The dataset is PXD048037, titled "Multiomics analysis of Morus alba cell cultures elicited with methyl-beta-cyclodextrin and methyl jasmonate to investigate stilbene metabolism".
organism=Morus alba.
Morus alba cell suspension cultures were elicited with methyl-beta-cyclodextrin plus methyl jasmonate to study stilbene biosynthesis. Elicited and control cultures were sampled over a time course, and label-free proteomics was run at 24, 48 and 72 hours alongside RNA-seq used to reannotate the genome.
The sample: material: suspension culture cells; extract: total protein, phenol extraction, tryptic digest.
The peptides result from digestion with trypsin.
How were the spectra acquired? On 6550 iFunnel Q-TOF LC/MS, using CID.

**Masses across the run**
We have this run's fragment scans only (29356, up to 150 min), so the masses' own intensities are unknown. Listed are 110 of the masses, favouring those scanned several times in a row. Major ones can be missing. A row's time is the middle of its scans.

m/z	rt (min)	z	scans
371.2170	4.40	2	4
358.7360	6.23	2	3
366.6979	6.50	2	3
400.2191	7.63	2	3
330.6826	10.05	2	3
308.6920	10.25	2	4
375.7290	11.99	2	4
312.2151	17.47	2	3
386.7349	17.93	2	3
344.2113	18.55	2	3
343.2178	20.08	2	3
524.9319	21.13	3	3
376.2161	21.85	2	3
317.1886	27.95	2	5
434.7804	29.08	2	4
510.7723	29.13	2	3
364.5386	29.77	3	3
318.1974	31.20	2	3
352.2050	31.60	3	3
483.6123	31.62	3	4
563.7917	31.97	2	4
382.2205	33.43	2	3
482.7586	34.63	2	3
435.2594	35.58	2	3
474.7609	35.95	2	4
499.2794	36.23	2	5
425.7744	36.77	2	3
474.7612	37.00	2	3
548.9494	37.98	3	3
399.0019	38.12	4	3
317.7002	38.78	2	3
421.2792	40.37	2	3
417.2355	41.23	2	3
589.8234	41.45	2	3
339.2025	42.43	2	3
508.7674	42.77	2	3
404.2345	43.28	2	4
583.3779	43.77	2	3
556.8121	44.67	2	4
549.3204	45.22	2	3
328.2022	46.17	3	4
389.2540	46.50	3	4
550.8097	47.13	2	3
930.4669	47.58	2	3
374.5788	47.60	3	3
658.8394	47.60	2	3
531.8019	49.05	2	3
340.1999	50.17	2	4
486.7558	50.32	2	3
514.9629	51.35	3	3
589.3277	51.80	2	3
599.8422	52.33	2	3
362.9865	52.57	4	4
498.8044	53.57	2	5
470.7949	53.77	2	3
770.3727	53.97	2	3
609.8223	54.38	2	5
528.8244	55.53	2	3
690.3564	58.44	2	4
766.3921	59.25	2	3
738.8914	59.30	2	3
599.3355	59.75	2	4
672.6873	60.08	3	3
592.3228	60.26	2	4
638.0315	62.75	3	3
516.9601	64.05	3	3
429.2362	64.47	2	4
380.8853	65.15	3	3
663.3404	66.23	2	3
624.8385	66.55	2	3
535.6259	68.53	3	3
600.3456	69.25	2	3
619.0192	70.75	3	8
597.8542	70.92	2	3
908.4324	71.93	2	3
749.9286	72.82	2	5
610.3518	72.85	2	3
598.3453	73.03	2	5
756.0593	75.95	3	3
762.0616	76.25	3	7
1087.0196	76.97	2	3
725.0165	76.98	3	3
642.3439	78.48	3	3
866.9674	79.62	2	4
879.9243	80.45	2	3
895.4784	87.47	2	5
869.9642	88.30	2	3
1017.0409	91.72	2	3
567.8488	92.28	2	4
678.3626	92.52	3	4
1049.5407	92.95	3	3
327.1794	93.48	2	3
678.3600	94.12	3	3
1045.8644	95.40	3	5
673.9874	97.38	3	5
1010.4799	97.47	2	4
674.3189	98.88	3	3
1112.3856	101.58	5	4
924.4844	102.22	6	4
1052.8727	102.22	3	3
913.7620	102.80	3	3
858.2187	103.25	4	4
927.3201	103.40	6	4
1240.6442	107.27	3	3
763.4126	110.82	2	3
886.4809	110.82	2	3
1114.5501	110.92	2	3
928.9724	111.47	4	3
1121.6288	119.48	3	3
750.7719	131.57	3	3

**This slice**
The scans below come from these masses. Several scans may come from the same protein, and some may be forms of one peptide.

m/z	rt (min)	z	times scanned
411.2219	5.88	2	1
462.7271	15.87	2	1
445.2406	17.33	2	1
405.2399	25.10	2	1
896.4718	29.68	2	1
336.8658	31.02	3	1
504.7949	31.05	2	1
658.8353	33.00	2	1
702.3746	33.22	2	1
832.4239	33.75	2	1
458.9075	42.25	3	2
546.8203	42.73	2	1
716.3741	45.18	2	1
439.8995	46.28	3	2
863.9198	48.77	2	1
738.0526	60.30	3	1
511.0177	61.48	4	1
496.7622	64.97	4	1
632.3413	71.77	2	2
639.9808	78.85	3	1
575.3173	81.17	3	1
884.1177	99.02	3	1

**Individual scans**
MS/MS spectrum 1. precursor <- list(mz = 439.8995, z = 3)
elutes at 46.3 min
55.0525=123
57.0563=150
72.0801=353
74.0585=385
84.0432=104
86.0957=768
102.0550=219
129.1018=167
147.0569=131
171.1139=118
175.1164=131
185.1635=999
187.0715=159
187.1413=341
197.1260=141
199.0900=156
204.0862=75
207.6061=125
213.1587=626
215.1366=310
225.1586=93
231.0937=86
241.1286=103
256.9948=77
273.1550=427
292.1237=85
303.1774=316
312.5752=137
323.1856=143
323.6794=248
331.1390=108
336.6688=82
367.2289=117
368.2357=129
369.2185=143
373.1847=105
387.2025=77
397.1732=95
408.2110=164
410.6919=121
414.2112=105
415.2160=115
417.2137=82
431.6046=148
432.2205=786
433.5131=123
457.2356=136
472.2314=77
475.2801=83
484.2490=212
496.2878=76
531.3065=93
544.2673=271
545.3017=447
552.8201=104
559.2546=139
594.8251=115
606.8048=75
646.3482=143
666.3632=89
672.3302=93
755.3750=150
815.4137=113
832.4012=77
Putative peptide: VIACVGETLEQR
Assignment confidence: secure
Marked peaks: 185.1635 [a2]; 432.2205 [y3]; 86.0957 [Imm-L/I]; 213.1587 [b2]; 545.3017 [y4]; 273.1550 [y4²⁺]; 74.0585 [Imm-T]; 72.0801 [Imm-V]; 187.1413 [int(TL-CO)]; 303.1774 [y2]; 215.1366 [int(TL)]; 544.2673 [y10-H2O²⁺]; 323.6794 [y5²⁺]; 102.0550 [Imm-E]; 187.0715 [int(GE)]; 755.3750 [b8-H2O]; 646.3482 [y5]; 197.1260 [int(TL-H2O)]; 457.2356 [y8-H2O²⁺]; 175.1164 [y1]; 207.6061 [y3-H2O²⁺]; 331.1390 [int(ACVG)]; 414.2112 [y3-H2O]; 84.0432 [Imm-E-H2O]; 672.3302 [b7]; 832.4012 [y7]; 387.2025 [b4]

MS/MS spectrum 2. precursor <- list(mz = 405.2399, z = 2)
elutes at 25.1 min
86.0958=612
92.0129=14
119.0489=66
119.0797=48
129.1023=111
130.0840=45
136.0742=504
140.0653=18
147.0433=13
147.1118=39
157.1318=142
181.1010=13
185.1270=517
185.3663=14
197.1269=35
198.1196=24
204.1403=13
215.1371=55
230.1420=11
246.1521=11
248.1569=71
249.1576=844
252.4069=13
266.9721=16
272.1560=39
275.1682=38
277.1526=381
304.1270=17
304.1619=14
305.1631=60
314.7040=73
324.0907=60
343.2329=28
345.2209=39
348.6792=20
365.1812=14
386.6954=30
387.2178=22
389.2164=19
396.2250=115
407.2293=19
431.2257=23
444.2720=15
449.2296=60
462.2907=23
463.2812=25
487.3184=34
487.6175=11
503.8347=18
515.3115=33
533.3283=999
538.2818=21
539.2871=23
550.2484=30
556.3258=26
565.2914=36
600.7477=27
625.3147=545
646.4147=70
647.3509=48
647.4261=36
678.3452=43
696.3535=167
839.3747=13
Putative peptide: YIATITK
Assignment confidence: probable
Marked peaks: 533.3283 [y5]; 249.1576 [a2]; 86.0958 [Imm-L/I]; 185.1270 [int(IA)]; 136.0742 [Imm-Y]; 277.1526 [b2]; 157.1318 [int(IA-CO)]; 129.1023 [y1-H2O]; 314.7040 [y6-H2O²⁺]; 248.1569 [y2]; 646.4147 [y6]; 215.1371 [int(TI)]; 130.0840 [y1-NH3]; 147.1118 [y1]; 197.1269 [int(TI-H2O)]; 515.3115 [y5-H2O]; 343.2329 [y3-H2O]; 462.2907 [y4]; 431.2257 [b4-H2O]

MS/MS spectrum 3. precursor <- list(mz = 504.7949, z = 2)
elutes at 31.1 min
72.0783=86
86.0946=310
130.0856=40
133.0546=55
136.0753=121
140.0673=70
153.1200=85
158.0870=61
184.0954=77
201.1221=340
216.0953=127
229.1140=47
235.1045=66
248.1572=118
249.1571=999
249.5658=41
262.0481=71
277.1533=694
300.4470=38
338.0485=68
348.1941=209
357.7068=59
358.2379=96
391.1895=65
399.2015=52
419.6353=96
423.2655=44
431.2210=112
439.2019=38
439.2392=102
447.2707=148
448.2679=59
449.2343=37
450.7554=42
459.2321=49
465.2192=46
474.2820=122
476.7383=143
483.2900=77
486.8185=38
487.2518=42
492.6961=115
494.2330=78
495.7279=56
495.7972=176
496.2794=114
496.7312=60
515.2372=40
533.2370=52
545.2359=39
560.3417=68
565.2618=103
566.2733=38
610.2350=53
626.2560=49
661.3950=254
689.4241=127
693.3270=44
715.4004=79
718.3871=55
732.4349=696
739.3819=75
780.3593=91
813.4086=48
Against scan 2, the neutral mass is about 199.11 Da heavier. Shared peaks include scan 2's b2. Shifted by that mass: that scan's y2 to 447.2707 (y3 here), y4 to 661.3950 (y5 here), y5 to 732.4349 (y6 here).
Putative peptide: YIATITK(+43.01)R
Assignment confidence: probable
Marked peaks: 249.1571 [a2]; 732.4349 [y6]; 277.1533 [b2]; 86.0946 [Imm-L/I]; 661.3950 [y5]; 348.1941 [b3]; 495.7972 [precursor-H2O²⁺]; 447.2707 [y3]; 136.0753 [Imm-Y]; 496.2794 [precursor-NH3²⁺]; 431.2210 [b4-H2O]; 715.4004 [y6-NH3]; 560.3417 [y4]; 423.2655 [y7²⁺]; 449.2343 [b4]

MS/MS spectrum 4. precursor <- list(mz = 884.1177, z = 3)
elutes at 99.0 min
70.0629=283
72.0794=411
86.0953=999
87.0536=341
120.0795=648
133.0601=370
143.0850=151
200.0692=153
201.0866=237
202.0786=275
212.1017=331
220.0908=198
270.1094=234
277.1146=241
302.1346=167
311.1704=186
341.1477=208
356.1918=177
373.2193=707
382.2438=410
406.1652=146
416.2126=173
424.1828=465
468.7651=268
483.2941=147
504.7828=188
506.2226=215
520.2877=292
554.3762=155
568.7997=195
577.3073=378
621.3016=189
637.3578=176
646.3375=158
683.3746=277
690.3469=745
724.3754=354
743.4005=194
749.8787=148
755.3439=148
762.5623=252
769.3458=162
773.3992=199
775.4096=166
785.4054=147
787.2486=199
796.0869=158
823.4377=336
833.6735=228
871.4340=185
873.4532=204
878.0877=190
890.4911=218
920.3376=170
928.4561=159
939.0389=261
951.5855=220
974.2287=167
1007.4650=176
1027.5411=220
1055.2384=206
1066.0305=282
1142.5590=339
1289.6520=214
Putative peptide: SDVPK(+43.01)ITPNELAEADGFVFGFPTR
Assignment confidence: uncertain
Marked peaks: 86.0953 [Imm-L/I]; 373.2193 [y3]; 120.0795 [Imm-F]; 72.0794 [Imm-V]; 382.2438 [int(PK(+43.01)I)]; 577.3073 [y5]; 724.3754 [y6]; 1142.5590 [y10]; 823.4377 [y7]; 520.2877 [y4]; 70.0629 [Imm-P]; 1066.0305 [b20²⁺]; 683.3746 [b6]; 1027.5411 [y9]; 341.1477 [int(PNE)]; 356.1918 [y3-NH3]; 302.1346 [b3]; 646.3375 [b12-NH3²⁺]; 483.2941 [int(PK(+43.01)IT)]

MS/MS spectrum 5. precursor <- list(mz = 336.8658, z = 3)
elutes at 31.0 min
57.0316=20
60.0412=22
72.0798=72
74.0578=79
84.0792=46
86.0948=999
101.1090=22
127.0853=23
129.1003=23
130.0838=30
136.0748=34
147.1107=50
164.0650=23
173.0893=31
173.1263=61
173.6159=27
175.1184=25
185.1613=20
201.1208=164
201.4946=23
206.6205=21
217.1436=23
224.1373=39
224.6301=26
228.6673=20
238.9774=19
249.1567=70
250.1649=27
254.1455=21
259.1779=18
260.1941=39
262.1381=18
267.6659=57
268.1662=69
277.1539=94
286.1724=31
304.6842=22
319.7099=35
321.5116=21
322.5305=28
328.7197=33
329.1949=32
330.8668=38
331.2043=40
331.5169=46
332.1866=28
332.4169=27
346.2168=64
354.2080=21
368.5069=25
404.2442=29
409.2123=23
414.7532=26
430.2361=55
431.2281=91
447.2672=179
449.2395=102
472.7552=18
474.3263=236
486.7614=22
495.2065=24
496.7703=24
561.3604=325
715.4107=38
Same neutral mass as scan 3, in a different charge state and at about the same time. The peaks in common include that scan's b2, b4 and y3.
Putative peptide: YIATITK(+43.01)R
Assignment confidence: probable
Marked peaks: 86.0948 [Imm-L/I]; 447.2672 [y3]; 449.2395 [b4]; 277.1539 [b2]; 431.2281 [b4-H2O]; 249.1567 [a2]; 346.2168 [y2]; 430.2361 [y3-NH3]; 331.2043 [y5²⁺]; 224.1373 [y3²⁺]; 330.8668 [precursor-H2O³⁺]; 715.4107 [y6-NH3]; 136.0748 [Imm-Y]; 329.1949 [y2-NH3]; 173.6159 [y2²⁺]; 414.7532 [y7-NH3²⁺]; 175.1184 [y1]

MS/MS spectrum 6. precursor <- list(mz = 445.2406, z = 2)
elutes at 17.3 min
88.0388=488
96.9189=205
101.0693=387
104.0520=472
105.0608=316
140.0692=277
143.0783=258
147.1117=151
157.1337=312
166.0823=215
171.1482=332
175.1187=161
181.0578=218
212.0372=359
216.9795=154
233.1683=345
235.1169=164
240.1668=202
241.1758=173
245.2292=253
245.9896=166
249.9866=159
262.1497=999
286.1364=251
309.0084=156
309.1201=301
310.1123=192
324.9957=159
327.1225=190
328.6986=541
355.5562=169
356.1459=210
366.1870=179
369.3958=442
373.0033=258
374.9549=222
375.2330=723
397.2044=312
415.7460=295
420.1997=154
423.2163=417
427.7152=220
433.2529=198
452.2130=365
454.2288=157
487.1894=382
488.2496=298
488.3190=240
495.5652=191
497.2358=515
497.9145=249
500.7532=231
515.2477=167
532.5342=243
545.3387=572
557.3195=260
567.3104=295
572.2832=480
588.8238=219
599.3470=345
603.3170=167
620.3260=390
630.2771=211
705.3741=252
Putative peptide: ESQGLISR
Assignment confidence: secure
Marked peaks: 262.1497 [y2]; 375.2330 [y3]; 545.3387 [y5]; 497.2358 [b5-H2O]; 101.0693 [Imm-Q]; 488.3190 [y4]; 515.2477 [b5]; 175.1187 [y1]

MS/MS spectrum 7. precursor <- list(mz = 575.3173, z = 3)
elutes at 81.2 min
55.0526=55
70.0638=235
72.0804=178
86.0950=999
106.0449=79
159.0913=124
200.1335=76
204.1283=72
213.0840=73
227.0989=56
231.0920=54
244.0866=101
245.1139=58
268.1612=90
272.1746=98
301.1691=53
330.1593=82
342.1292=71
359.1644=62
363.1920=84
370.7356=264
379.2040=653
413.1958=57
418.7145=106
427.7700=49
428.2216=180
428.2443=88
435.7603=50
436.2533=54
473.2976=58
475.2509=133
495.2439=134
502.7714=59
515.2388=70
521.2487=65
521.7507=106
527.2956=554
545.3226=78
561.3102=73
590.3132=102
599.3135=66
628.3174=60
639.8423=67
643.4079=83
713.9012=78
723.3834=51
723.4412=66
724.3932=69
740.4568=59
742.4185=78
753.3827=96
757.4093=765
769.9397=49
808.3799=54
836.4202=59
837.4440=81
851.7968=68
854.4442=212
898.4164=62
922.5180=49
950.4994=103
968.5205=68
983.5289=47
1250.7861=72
Putative peptide: LWQVPETLPDEVLGK
Assignment confidence: probable
Marked peaks: 86.0950 [Imm-L/I]; 757.4093 [y7]; 379.2040 [y7²⁺]; 527.2956 [b4]; 70.0638 [Imm-P]; 854.4442 [b7]; 428.2216 [b3]; 72.0804 [Imm-V]; 159.0913 [Imm-W]; 950.4994 [b8-NH3]; 590.3132 [y11-H2O²⁺]; 272.1746 [a2]; 753.3827 [b6]; 545.3226 [y5]; 200.1335 [y4-NH3²⁺]; 213.0840 [int(PD)]; 204.1283 [y2]; 639.8423 [y12-H2O²⁺]; 599.3135 [y11²⁺]; 836.4202 [b7-H2O]; 227.0989 [int(PE)]

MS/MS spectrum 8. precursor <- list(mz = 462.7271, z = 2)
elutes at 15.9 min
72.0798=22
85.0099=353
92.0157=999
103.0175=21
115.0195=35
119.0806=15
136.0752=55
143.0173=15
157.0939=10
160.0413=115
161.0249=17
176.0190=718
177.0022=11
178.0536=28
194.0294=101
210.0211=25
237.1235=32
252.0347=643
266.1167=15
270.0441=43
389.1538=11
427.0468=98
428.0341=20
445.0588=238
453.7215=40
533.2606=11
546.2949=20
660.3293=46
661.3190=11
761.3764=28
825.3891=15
Putative peptide: YTNELER
Assignment confidence: probable
Marked peaks: 136.0752 [Imm-Y]; 660.3293 [y5]; 453.7215 [precursor-H2O²⁺]; 237.1235 [a2]; 761.3764 [y6]; 546.2949 [y4]

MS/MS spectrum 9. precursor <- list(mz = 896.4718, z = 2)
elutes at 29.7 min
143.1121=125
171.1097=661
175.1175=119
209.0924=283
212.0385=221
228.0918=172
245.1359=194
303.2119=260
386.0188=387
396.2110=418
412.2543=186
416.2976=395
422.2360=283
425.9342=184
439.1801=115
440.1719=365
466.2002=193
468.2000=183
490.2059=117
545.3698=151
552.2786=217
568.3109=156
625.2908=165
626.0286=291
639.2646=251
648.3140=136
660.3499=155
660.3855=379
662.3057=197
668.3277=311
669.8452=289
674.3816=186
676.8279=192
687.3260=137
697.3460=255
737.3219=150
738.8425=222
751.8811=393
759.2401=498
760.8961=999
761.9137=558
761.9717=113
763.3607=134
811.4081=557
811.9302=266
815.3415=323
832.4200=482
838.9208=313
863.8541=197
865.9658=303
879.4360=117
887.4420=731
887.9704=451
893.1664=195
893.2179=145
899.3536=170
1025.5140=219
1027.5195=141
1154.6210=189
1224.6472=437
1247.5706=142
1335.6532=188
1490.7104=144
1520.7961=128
Putative peptide: VATPAQAQEVHDELRK
Assignment confidence: probable
Marked peaks: 760.8961 [y13²⁺]; 171.1097 [b2]; 811.4081 [y14²⁺]; 887.9704 [precursor-NH3²⁺]; 1224.6472 [y10]; 416.2976 [y3]; 751.8811 [y13-H2O²⁺]; 668.3277 [y11-NH3²⁺]; 422.2360 [b5-H2O]; 303.2119 [y2]; 1335.6532 [y11-NH3]; 625.2908 [int(PAQAQE)]; 568.3109 [b6]; 1520.7961 [y13]; 879.4360 [b9-NH3]

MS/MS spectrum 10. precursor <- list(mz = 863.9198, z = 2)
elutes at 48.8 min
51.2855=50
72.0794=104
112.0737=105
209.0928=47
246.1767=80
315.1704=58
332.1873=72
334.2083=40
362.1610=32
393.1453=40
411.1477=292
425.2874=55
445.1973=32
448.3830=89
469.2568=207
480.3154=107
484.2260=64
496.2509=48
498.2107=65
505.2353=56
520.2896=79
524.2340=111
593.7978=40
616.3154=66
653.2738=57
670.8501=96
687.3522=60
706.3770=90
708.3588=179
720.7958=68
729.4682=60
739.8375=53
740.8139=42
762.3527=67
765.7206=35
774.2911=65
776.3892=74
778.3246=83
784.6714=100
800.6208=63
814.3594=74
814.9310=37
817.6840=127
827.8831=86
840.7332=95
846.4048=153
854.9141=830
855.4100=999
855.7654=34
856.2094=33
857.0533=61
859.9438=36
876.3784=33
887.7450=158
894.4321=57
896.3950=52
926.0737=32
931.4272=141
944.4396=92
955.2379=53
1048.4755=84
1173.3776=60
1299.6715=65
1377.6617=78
Putative peptide: QPSDLELEQAFHQGK
Assignment confidence: secure
Marked peaks: 855.4100 [precursor-NH3²⁺]; 854.9141 [precursor-H2O²⁺]; 411.1477 [b4-NH3]; 469.2568 [y4]; 524.2340 [b5-NH3]; 944.4396 [y8]; 1377.6617 [b12-H2O]; 332.1873 [y3]; 762.3527 [b13²⁺]; 616.3154 [y5]; 1299.6715 [y11]; 484.2260 [int(QAFH)]; 687.3522 [y6]; 315.1704 [y3-NH3]; 653.2738 [b6-NH3]; 894.4321 [b8-H2O]; 209.0928 [b2-NH3]; 593.7978 [y10²⁺]

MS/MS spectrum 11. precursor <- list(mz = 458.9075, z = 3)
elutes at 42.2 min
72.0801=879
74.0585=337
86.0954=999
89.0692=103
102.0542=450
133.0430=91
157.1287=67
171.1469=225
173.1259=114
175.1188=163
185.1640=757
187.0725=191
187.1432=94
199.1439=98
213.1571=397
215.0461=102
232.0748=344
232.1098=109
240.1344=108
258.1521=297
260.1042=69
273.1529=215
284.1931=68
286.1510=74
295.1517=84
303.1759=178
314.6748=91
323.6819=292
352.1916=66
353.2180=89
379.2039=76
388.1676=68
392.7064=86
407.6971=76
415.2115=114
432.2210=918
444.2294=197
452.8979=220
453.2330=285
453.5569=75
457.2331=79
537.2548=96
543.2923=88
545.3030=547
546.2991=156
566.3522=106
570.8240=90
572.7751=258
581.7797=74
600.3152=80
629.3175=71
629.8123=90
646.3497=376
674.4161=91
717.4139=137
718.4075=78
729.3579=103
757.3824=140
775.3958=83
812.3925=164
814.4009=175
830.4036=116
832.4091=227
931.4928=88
Compared with scan 1, this peptide measures about 57.02 Da heavier. Recurring here: that scan's y1, y2, y3, y4, y4²⁺, y5, y5²⁺ and y7. Shifted by that mass: scan 1's b4 to 444.2294, b7 to 729.3579.
Putative peptide: VIAC(+57.02)VGETLEQR
Assignment confidence: secure
Marked peaks: 86.0954 [Imm-L/I]; 432.2210 [y3]; 72.0801 [Imm-V]; 185.1640 [a2]; 545.3030 [y4]; 102.0542 [Imm-E]; 213.1571 [b2]; 646.3497 [y5]; 232.0748 [int(AC(+57.02))]; 74.0585 [Imm-T]; 323.6819 [y5²⁺]; 453.2330 [precursor-NH3³⁺]; 572.7751 [y10-H2O²⁺]; 832.4091 [y7]; 452.8979 [precursor-H2O³⁺]; 273.1529 [y4²⁺]; 444.2294 [b4]; 187.0725 [int(GE)]; 303.1759 [y2]; 814.4009 [y7-H2O]; 812.3925 [b8-H2O]; 175.1188 [y1]; 757.3824 [y6-H2O]; 830.4036 [b8]; 232.1098 [int(C(+57.02)V-CO)]; 729.3579 [b7]; 537.2548 [y9-H2O²⁺]; 314.6748 [y5-H2O²⁺]; 133.0430 [Imm-C(cam)]; 629.8123 [y11-NH3²⁺]; 931.4928 [y8]; 543.2923 [b5]; 775.3958 [y6]; 600.3152 [b6]; 457.2331 [y8-H2O²⁺]; 286.1510 [y2-NH3]; 581.7797 [y10²⁺]; 629.3175 [y5-NH3]; 260.1042 [int(C(+57.02)V)]; 284.1931 [b3]

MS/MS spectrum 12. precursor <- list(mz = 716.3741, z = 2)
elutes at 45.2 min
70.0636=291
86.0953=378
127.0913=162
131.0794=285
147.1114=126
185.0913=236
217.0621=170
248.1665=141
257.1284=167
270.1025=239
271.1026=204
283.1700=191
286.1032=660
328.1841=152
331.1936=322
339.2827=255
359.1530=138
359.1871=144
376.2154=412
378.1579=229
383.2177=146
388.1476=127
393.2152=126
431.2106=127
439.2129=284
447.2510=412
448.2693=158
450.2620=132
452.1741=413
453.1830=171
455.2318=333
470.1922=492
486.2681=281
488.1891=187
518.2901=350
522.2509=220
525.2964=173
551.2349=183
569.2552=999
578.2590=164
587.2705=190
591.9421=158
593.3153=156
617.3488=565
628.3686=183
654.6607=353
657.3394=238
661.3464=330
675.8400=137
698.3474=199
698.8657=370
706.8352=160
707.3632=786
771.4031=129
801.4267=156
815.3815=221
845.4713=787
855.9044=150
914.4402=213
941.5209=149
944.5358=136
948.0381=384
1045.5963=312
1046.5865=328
Putative peptide: (+27.99)-EAGTTVEVVAAQTK
Assignment confidence: probable
Marked peaks: 569.2552 [b6-H2O]; 845.4713 [y8]; 707.3632 [precursor-H2O²⁺]; 286.1032 [b3]; 617.3488 [y6]; 470.1922 [b5-H2O]; 376.2154 [y3]; 447.2510 [y4]; 518.2901 [y5]; 1045.5963 [y10]; 815.3815 [b8]; 914.4402 [b9]; 587.2705 [b6]; 488.1891 [b5]; 593.3153 [y12-H2O²⁺]; 328.1841 [int(VEV)]; 359.1871 [y3-NH3]; 944.5358 [y9]; 431.2106 [int(TTVE)]; 147.1114 [y1]

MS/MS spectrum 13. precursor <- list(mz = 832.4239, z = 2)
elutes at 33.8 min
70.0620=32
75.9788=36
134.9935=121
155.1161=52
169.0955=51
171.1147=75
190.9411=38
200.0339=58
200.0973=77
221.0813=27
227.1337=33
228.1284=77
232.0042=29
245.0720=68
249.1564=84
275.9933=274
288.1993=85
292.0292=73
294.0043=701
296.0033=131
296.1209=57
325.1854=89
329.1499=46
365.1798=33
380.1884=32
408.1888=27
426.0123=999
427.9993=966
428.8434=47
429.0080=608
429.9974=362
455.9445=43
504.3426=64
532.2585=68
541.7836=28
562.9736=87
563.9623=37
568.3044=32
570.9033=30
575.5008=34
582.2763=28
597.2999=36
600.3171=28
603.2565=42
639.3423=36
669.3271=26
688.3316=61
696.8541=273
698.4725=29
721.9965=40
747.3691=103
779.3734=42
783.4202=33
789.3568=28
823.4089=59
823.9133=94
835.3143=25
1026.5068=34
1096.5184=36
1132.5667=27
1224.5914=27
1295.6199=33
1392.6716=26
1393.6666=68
Relative to scan 9, the neutral mass is about 128.10 Da lighter. Recurring here: scan 9's b2 and b6. Moved by the same mass, divided by the ion's charge: that scan's y3 to 288.1993 (y2 here), y13 to 1392.6716 (y12 here), y13²⁺ to 696.8541 (y12²⁺ here), y14²⁺ to 747.3691 (y13²⁺ here).
Putative peptide: VATPAQAQEVHDELR
Assignment confidence: probable
Marked peaks: 696.8541 [y12²⁺]; 747.3691 [y13²⁺]; 823.9133 [precursor-NH3²⁺]; 288.1993 [y2]; 171.1147 [b2]; 532.2585 [y4]; 688.3316 [y12-NH3²⁺]; 823.4089 [precursor-H2O²⁺]; 1096.5184 [y9]; 639.3423 [b7]; 1295.6199 [y11]; 70.0620 [Imm-P]; 568.3044 [b6]; 1132.5667 [b11]; 1224.5914 [y10]; 1392.6716 [y12]; 669.3271 [y5]

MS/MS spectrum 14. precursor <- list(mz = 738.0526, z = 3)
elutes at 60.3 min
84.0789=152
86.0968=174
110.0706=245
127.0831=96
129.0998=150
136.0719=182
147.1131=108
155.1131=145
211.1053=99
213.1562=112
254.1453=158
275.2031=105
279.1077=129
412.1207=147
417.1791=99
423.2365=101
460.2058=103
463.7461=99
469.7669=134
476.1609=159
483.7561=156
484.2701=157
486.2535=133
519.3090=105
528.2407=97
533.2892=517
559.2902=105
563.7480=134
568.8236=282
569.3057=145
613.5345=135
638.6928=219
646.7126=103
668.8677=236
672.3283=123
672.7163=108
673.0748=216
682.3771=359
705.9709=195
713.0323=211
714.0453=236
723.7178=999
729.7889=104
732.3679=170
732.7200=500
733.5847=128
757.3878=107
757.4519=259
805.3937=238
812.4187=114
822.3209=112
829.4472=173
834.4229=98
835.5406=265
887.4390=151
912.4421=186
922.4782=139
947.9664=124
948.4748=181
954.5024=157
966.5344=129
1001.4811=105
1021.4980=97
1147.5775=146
Putative peptide: none found

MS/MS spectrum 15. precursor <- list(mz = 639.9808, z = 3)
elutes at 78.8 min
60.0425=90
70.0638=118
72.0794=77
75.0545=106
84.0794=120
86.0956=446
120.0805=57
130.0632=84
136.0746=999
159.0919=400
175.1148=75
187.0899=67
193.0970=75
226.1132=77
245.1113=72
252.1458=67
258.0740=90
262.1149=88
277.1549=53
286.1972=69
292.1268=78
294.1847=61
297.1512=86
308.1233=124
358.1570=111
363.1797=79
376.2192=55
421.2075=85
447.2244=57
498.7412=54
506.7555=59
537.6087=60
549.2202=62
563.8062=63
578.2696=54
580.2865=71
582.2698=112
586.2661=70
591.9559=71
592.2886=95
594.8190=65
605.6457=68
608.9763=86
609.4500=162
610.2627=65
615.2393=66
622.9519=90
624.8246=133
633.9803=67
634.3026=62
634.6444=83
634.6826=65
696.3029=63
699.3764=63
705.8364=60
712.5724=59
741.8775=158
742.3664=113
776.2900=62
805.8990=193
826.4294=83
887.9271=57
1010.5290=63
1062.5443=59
Putative peptide: SGYQDELLWGASWIHR
Assignment confidence: uncertain
Marked peaks: 136.0746 [Imm-Y]; 86.0956 [Imm-L/I]; 159.0919 [Imm-W]; 805.8990 [y13²⁺]; 741.8775 [y12²⁺]; 308.1233 [b3]; 358.1570 [int(DEL)]; 592.2886 [y14³⁺ iso1]; 826.4294 [y7]; 591.9559 [y14³⁺]; 633.9803 [precursor-H2O³⁺]; 634.3026 [precursor-NH3³⁺]; 537.6087 [y13³⁺]; 506.7555 [y8²⁺]

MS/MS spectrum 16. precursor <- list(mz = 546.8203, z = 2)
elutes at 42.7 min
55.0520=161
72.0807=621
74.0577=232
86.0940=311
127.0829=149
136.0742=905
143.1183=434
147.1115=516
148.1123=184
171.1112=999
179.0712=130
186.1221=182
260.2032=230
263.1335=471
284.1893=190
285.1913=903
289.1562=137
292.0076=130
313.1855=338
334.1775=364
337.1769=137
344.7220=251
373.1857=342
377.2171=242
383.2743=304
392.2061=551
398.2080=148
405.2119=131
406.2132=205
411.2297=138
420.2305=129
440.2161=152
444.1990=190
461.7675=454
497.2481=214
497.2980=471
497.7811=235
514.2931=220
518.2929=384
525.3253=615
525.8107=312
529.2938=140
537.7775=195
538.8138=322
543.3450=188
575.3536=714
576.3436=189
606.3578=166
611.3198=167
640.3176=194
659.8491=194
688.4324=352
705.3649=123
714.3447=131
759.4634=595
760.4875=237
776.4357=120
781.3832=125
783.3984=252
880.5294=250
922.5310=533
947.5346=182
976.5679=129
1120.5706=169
Putative peptide: VAYALSK(+43.01)GLK
Assignment confidence: favoured
Close rivals: VAYALSKGLK(+43.01) (outside chance)
Too few site-determining ions to place the modification firmly.
Marked peaks under the best match: 171.1112 [b2]; 136.0742 [Imm-Y]; 575.3536 [y5]; 72.0807 [Imm-V]; 759.4634 [y7]; 922.5310 [y8]; 147.1115 [y1]; 497.2980 [y9²⁺]; 461.7675 [y8²⁺]; 143.1183 [a2]; 518.2929 [b5]; 334.1775 [b3]; 688.4324 [y6]; 86.0940 [Imm-L/I]; 344.7220 [y6²⁺]; 377.2171 [a4]; 405.2119 [b4]; 776.4357 [b7]

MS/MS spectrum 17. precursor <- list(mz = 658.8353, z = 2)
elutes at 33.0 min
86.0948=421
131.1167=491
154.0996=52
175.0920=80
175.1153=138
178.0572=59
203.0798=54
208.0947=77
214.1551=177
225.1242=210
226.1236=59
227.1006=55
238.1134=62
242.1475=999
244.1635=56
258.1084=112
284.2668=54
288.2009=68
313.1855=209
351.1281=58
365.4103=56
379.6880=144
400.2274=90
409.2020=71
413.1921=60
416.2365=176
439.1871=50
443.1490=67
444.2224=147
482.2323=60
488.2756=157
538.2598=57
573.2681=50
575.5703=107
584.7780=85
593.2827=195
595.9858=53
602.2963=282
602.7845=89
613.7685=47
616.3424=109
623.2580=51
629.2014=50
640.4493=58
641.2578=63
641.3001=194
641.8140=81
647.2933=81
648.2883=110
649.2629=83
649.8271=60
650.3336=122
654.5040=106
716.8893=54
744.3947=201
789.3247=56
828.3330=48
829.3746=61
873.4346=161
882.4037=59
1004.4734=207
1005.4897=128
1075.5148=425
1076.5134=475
Putative peptide: LQAMEQQAELR
Assignment confidence: secure
Marked peaks: 242.1475 [b2]; 1076.5134 [y9 iso1]; 1075.5148 [y9]; 86.0948 [Imm-L/I]; 602.2963 [y10²⁺]; 225.1242 [b2-NH3]; 313.1855 [b3]; 1004.4734 [y8]; 744.3947 [y6]; 593.2827 [y10-H2O²⁺]; 214.1551 [a2]; 873.4346 [y7]; 488.2756 [y4]; 444.2224 [b4]; 175.1153 [y1]; 258.1084 [int(EQ)]; 616.3424 [y5]; 288.2009 [y2]; 829.3746 [b7]; 649.8271 [precursor-H2O²⁺]; 882.4037 [b8-H2O]; 538.2598 [y9²⁺]; 573.2681 [b5]

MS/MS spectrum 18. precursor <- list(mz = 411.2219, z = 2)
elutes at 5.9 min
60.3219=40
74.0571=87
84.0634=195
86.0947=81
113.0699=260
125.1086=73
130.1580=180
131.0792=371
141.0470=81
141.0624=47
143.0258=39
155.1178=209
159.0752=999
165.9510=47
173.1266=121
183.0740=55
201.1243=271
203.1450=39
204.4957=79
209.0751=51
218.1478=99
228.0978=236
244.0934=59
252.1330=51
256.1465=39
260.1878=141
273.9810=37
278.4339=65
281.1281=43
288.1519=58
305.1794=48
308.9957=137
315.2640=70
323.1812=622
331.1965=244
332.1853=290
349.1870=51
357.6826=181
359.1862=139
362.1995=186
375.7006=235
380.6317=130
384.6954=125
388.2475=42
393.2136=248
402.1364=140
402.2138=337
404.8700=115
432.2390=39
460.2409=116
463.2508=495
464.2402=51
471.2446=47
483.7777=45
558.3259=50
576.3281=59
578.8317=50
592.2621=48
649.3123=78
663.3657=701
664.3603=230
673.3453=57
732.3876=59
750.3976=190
Putative peptide: ASSITGSAK
Assignment confidence: secure
Marked peaks: 159.0752 [b2]; 663.3657 [y7]; 323.1812 [y7-H2O²⁺]; 463.2508 [y5]; 131.0792 [a2]; 402.2138 [precursor-H2O²⁺]; 332.1853 [y7²⁺]; 201.1243 [y2-NH3]; 331.1965 [a4]; 228.0978 [b3-H2O]; 375.7006 [y8²⁺]; 750.3976 [y8]; 362.1995 [y4]; 359.1862 [b4]; 460.2409 [b5]; 218.1478 [y2]; 86.0947 [Imm-L/I]; 576.3281 [y6]; 732.3876 [y8-H2O]; 288.1519 [y3-NH3]; 558.3259 [y6-H2O]; 305.1794 [y3]; 141.0624 [b2-H2O]; 432.2390 [a5]

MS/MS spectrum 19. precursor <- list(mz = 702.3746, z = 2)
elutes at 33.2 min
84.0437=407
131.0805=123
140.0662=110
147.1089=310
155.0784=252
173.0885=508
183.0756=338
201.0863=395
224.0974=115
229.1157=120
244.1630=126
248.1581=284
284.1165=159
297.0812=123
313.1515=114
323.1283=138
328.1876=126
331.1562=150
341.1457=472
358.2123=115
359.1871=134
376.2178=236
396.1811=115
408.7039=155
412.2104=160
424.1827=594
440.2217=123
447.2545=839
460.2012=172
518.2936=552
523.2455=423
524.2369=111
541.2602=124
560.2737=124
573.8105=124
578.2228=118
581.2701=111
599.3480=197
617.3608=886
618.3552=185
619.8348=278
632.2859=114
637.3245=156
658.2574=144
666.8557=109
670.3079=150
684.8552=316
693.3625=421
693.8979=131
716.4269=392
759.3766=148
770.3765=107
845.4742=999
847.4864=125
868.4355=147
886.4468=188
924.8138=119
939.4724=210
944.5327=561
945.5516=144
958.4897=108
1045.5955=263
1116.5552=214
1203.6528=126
Compared with scan 12, the neutral mass is about 28.00 Da lighter. Recurring here: that scan's y3, y4, y5, y6, y8, y9 and y10. Shifted by that mass: scan 12's b5 to 460.2012, b9 to 886.4468.
Putative peptide: EAGTTVEVVAAQTK
Assignment confidence: secure
Marked peaks: 845.4742 [y8]; 617.3608 [y6]; 447.2545 [y4]; 944.5327 [y9]; 518.2936 [y5]; 341.1457 [b4-H2O]; 693.3625 [precursor-H2O²⁺]; 84.0437 [Imm-E-H2O]; 201.0863 [b2]; 716.4269 [y7]; 183.0756 [b2-H2O]; 248.1581 [y2]; 1045.5955 [y10]; 376.2178 [y3]; 939.4724 [b10-H2O]; 599.3480 [y6-H2O]; 886.4468 [b9]; 460.2012 [b5]; 670.3079 [b7-H2O]; 868.4355 [b9-H2O]; 359.1871 [y3-NH3]; 1203.6528 [y12]; 328.1876 [int(VEV)]; 541.2602 [b6-H2O]; 229.1157 [int(VE)]; 358.2123 [y3-H2O]

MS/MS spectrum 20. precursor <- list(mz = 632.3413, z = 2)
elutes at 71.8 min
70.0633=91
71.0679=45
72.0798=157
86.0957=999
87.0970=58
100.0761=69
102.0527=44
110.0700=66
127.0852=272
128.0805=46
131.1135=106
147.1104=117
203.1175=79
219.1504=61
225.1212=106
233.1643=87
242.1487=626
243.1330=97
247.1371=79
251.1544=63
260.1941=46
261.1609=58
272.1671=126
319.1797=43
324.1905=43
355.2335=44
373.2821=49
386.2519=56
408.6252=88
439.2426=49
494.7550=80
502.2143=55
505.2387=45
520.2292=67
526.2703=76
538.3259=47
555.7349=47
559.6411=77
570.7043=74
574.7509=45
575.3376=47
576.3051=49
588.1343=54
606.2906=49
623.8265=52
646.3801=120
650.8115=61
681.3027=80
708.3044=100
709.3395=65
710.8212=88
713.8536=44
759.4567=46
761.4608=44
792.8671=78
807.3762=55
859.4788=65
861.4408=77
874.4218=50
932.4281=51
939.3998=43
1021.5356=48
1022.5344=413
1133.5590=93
Putative peptide: IQYDLEELIK
Assignment confidence: probable
Marked peaks: 86.0957 [Imm-L/I]; 242.1487 [b2]; 1022.5344 [y8]; 147.1104 [y1]; 225.1212 [b2-NH3]; 243.1330 [int(LE)]; 1133.5590 [y9-NH3]; 520.2292 [b4]; 859.4788 [y7]; 623.8265 [precursor-NH3²⁺]; 373.2821 [y3]; 260.1941 [y2]

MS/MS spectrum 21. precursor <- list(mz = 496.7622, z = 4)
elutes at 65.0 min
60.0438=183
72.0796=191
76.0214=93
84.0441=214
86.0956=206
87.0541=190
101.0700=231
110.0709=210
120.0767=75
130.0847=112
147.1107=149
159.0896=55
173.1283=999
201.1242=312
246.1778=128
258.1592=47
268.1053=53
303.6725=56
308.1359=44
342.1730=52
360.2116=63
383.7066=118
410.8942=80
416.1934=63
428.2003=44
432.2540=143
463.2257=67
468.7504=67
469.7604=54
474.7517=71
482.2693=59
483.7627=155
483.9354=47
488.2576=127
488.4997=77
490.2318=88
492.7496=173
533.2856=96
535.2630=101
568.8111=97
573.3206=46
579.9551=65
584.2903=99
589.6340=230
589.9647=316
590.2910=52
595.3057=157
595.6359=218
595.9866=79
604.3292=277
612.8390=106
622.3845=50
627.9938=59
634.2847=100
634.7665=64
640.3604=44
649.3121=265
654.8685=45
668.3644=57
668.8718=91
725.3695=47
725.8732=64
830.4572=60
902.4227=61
Putative peptide: SLLRPDFHVAAQNCWVK
Assignment confidence: secure
Marked peaks: 173.1283 [a2]; 201.1242 [b2]; 604.3292 [b11²⁺]; 649.3121 [y5]; 101.0700 [Imm-Q]; 595.6359 [y15³⁺ iso1]; 84.0441 [Imm-Q-NH3]; 110.0709 [Imm-H]; 86.0956 [Imm-L/I]; 72.0796 [Imm-V]; 87.0541 [Imm-N]; 60.0438 [a1]; 595.3057 [y15³⁺]; 483.7627 [b8²⁺]; 147.1107 [y1]; 432.2540 [y3]; 246.1778 [y2]; 130.0847 [y1-NH3]; 535.2630 [y4]; 568.8111 [b10²⁺]; 533.2856 [b9²⁺]; 668.8718 [b12²⁺ iso1]; 474.7517 [b8-H2O²⁺]; 725.8732 [b13²⁺ iso1]; 416.1934 [y7-NH3²⁺]; 902.4227 [y8-NH3]; 482.2693 [int(LRPD)]; 668.3644 [b12²⁺]; 159.0896 [Imm-W]; 725.3695 [b13²⁺]

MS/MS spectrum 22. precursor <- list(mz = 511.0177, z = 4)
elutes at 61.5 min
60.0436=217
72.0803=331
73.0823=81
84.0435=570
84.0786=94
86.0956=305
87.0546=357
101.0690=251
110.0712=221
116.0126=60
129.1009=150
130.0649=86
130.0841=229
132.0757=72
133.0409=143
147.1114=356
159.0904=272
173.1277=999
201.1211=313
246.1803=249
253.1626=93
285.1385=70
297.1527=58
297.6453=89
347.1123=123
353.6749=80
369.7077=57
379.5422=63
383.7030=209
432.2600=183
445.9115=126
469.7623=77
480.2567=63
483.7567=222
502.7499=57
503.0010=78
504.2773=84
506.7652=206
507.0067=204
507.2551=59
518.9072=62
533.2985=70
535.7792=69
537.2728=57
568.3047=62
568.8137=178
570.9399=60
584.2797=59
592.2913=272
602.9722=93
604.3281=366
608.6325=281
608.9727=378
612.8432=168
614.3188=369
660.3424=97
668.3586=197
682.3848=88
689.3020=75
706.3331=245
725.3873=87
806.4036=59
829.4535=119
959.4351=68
Relative to scan 21, this peptide measures about 57.02 Da heavier. Shared peaks include scan 21's b8²⁺, b9²⁺, b10²⁺, b11²⁺, b12²⁺, y1, y2 and y3. Shifted by that mass, divided by the ion's charge: that scan's y4 to 592.2913, y5 to 706.3331, y15³⁺ to 614.3188.
Putative peptide: SLLRPDFHVAAQNC(+57.02)WVK
Assignment confidence: secure
Marked peaks: 173.1277 [a2]; 84.0435 [Imm-Q-NH3]; 614.3188 [y15³⁺]; 604.3281 [b11²⁺]; 87.0546 [Imm-N]; 147.1114 [y1]; 72.0803 [Imm-V]; 201.1211 [b2]; 86.0956 [Imm-L/I]; 592.2913 [y4]; 159.0904 [Imm-W]; 246.1803 [y2]; 706.3331 [y5]; 130.0841 [y1-NH3]; 483.7567 [b8²⁺]; 110.0712 [Imm-H]; 60.0436 [a1]; 506.7652 [precursor-NH3⁴⁺]; 668.3586 [b12²⁺]; 432.2600 [y3]; 568.8137 [b10²⁺]; 129.1009 [y1-H2O]; 445.9115 [b12³⁺]; 829.4535 [b7]; 682.3848 [b6]; 725.3873 [b13²⁺]; 353.6749 [y5²⁺]; 689.3020 [y5-NH3]; 533.2985 [b9²⁺]; 959.4351 [y8-NH3]; 379.5422 [b10³⁺]; 537.2728 [b14³⁺]

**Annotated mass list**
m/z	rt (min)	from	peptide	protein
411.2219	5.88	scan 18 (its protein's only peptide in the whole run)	ASSITGSAK	Uncharacterized protein (W9RXE9) (rests on one peptide)
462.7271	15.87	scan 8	YTNELER	Transcription factor VIP1 (W9S077)
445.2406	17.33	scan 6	ESQGLISR	Uncharacterized protein (W9SDN8)
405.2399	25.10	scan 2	YIATITK	NAD(P)H dehydrogenase (quinone) (W9SHP8)
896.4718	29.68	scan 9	VATPAQAQEVHDELRK	Triosephosphate isomerase, cytosolic (W9S728)
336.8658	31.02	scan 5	YIATITK(+43.01)R	NAD(P)H dehydrogenase (quinone) (W9SHP8)
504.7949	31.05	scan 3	YIATITK(+43.01)R	NAD(P)H dehydrogenase (quinone) (W9SHP8)
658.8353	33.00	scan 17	LQAMEQQAELR	Transcription factor VIP1 (W9S077)
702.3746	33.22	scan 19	EAGTTVEVVAAQTK	Triosephosphate isomerase, cytosolic (W9S728)
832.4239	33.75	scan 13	VATPAQAQEVHDELR	Triosephosphate isomerase, cytosolic (W9S728)
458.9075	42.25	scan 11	VIAC(+57.02)VGETLEQR	Triosephosphate isomerase, cytosolic (W9S728)
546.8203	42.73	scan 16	VAYALSK(+43.01)GLK (site uncertain)	Triosephosphate isomerase, cytosolic (W9S728)
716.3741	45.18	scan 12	(+27.99)-EAGTTVEVVAAQTK	Triosephosphate isomerase, cytosolic (W9S728)
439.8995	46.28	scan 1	VIACVGETLEQR	Triosephosphate isomerase, cytosolic (W9S728)
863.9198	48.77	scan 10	QPSDLELEQAFHQGK	NAD(P)H dehydrogenase (quinone) (W9SHP8)
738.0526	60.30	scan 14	not assigned	-
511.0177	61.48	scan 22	SLLRPDFHVAAQNC(+57.02)WVK	Triosephosphate isomerase, cytosolic (W9S728)
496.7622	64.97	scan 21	SLLRPDFHVAAQNCWVK	Triosephosphate isomerase, cytosolic (W9S728)
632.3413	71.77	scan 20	IQYDLEELIK	a variant or close relative of Actin cytoskeleton-regulatory complex protein PAN1 (W9QLD4)
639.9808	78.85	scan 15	SGYQDELLWGASWIHR (only a guess)	Endoglucanase (W9RC29), if the peptide is right
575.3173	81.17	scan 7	LWQVPETLPDEVLGK	NAD(P)H dehydrogenase (quinone) (W9SHP8)
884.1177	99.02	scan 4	SDVPK(+43.01)ITPNELAEADGFVFGFPTR (only a guess)	NAD(P)H dehydrogenase (quinone) (W9SHP8), if the peptide is right

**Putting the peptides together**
- Scans 1, 9, 11, 12, 13, 16, 19, 21 and 22: 6 peptides of Triosephosphate isomerase, cytosolic (L484_010743, W9S728, Morus notabilis). These scans cover residues 54-70, 114-149 and 176-191 of its 254 residues.
- Scans 2, 3, 5, 7 and 10: 4 peptides of NAD(P)H dehydrogenase (quinone) (L484_002936, W9SHP8, Morus notabilis). These scans cover residues 37-51 and 176-198 of its 203 residues. Scan 4 may belong here too.
- Scans 8 and 17: 2 peptides of Transcription factor VIP1 (L484_017885, W9S077, Morus notabilis). These scans cover residues 205-211 and 248-258 of its 339 residues.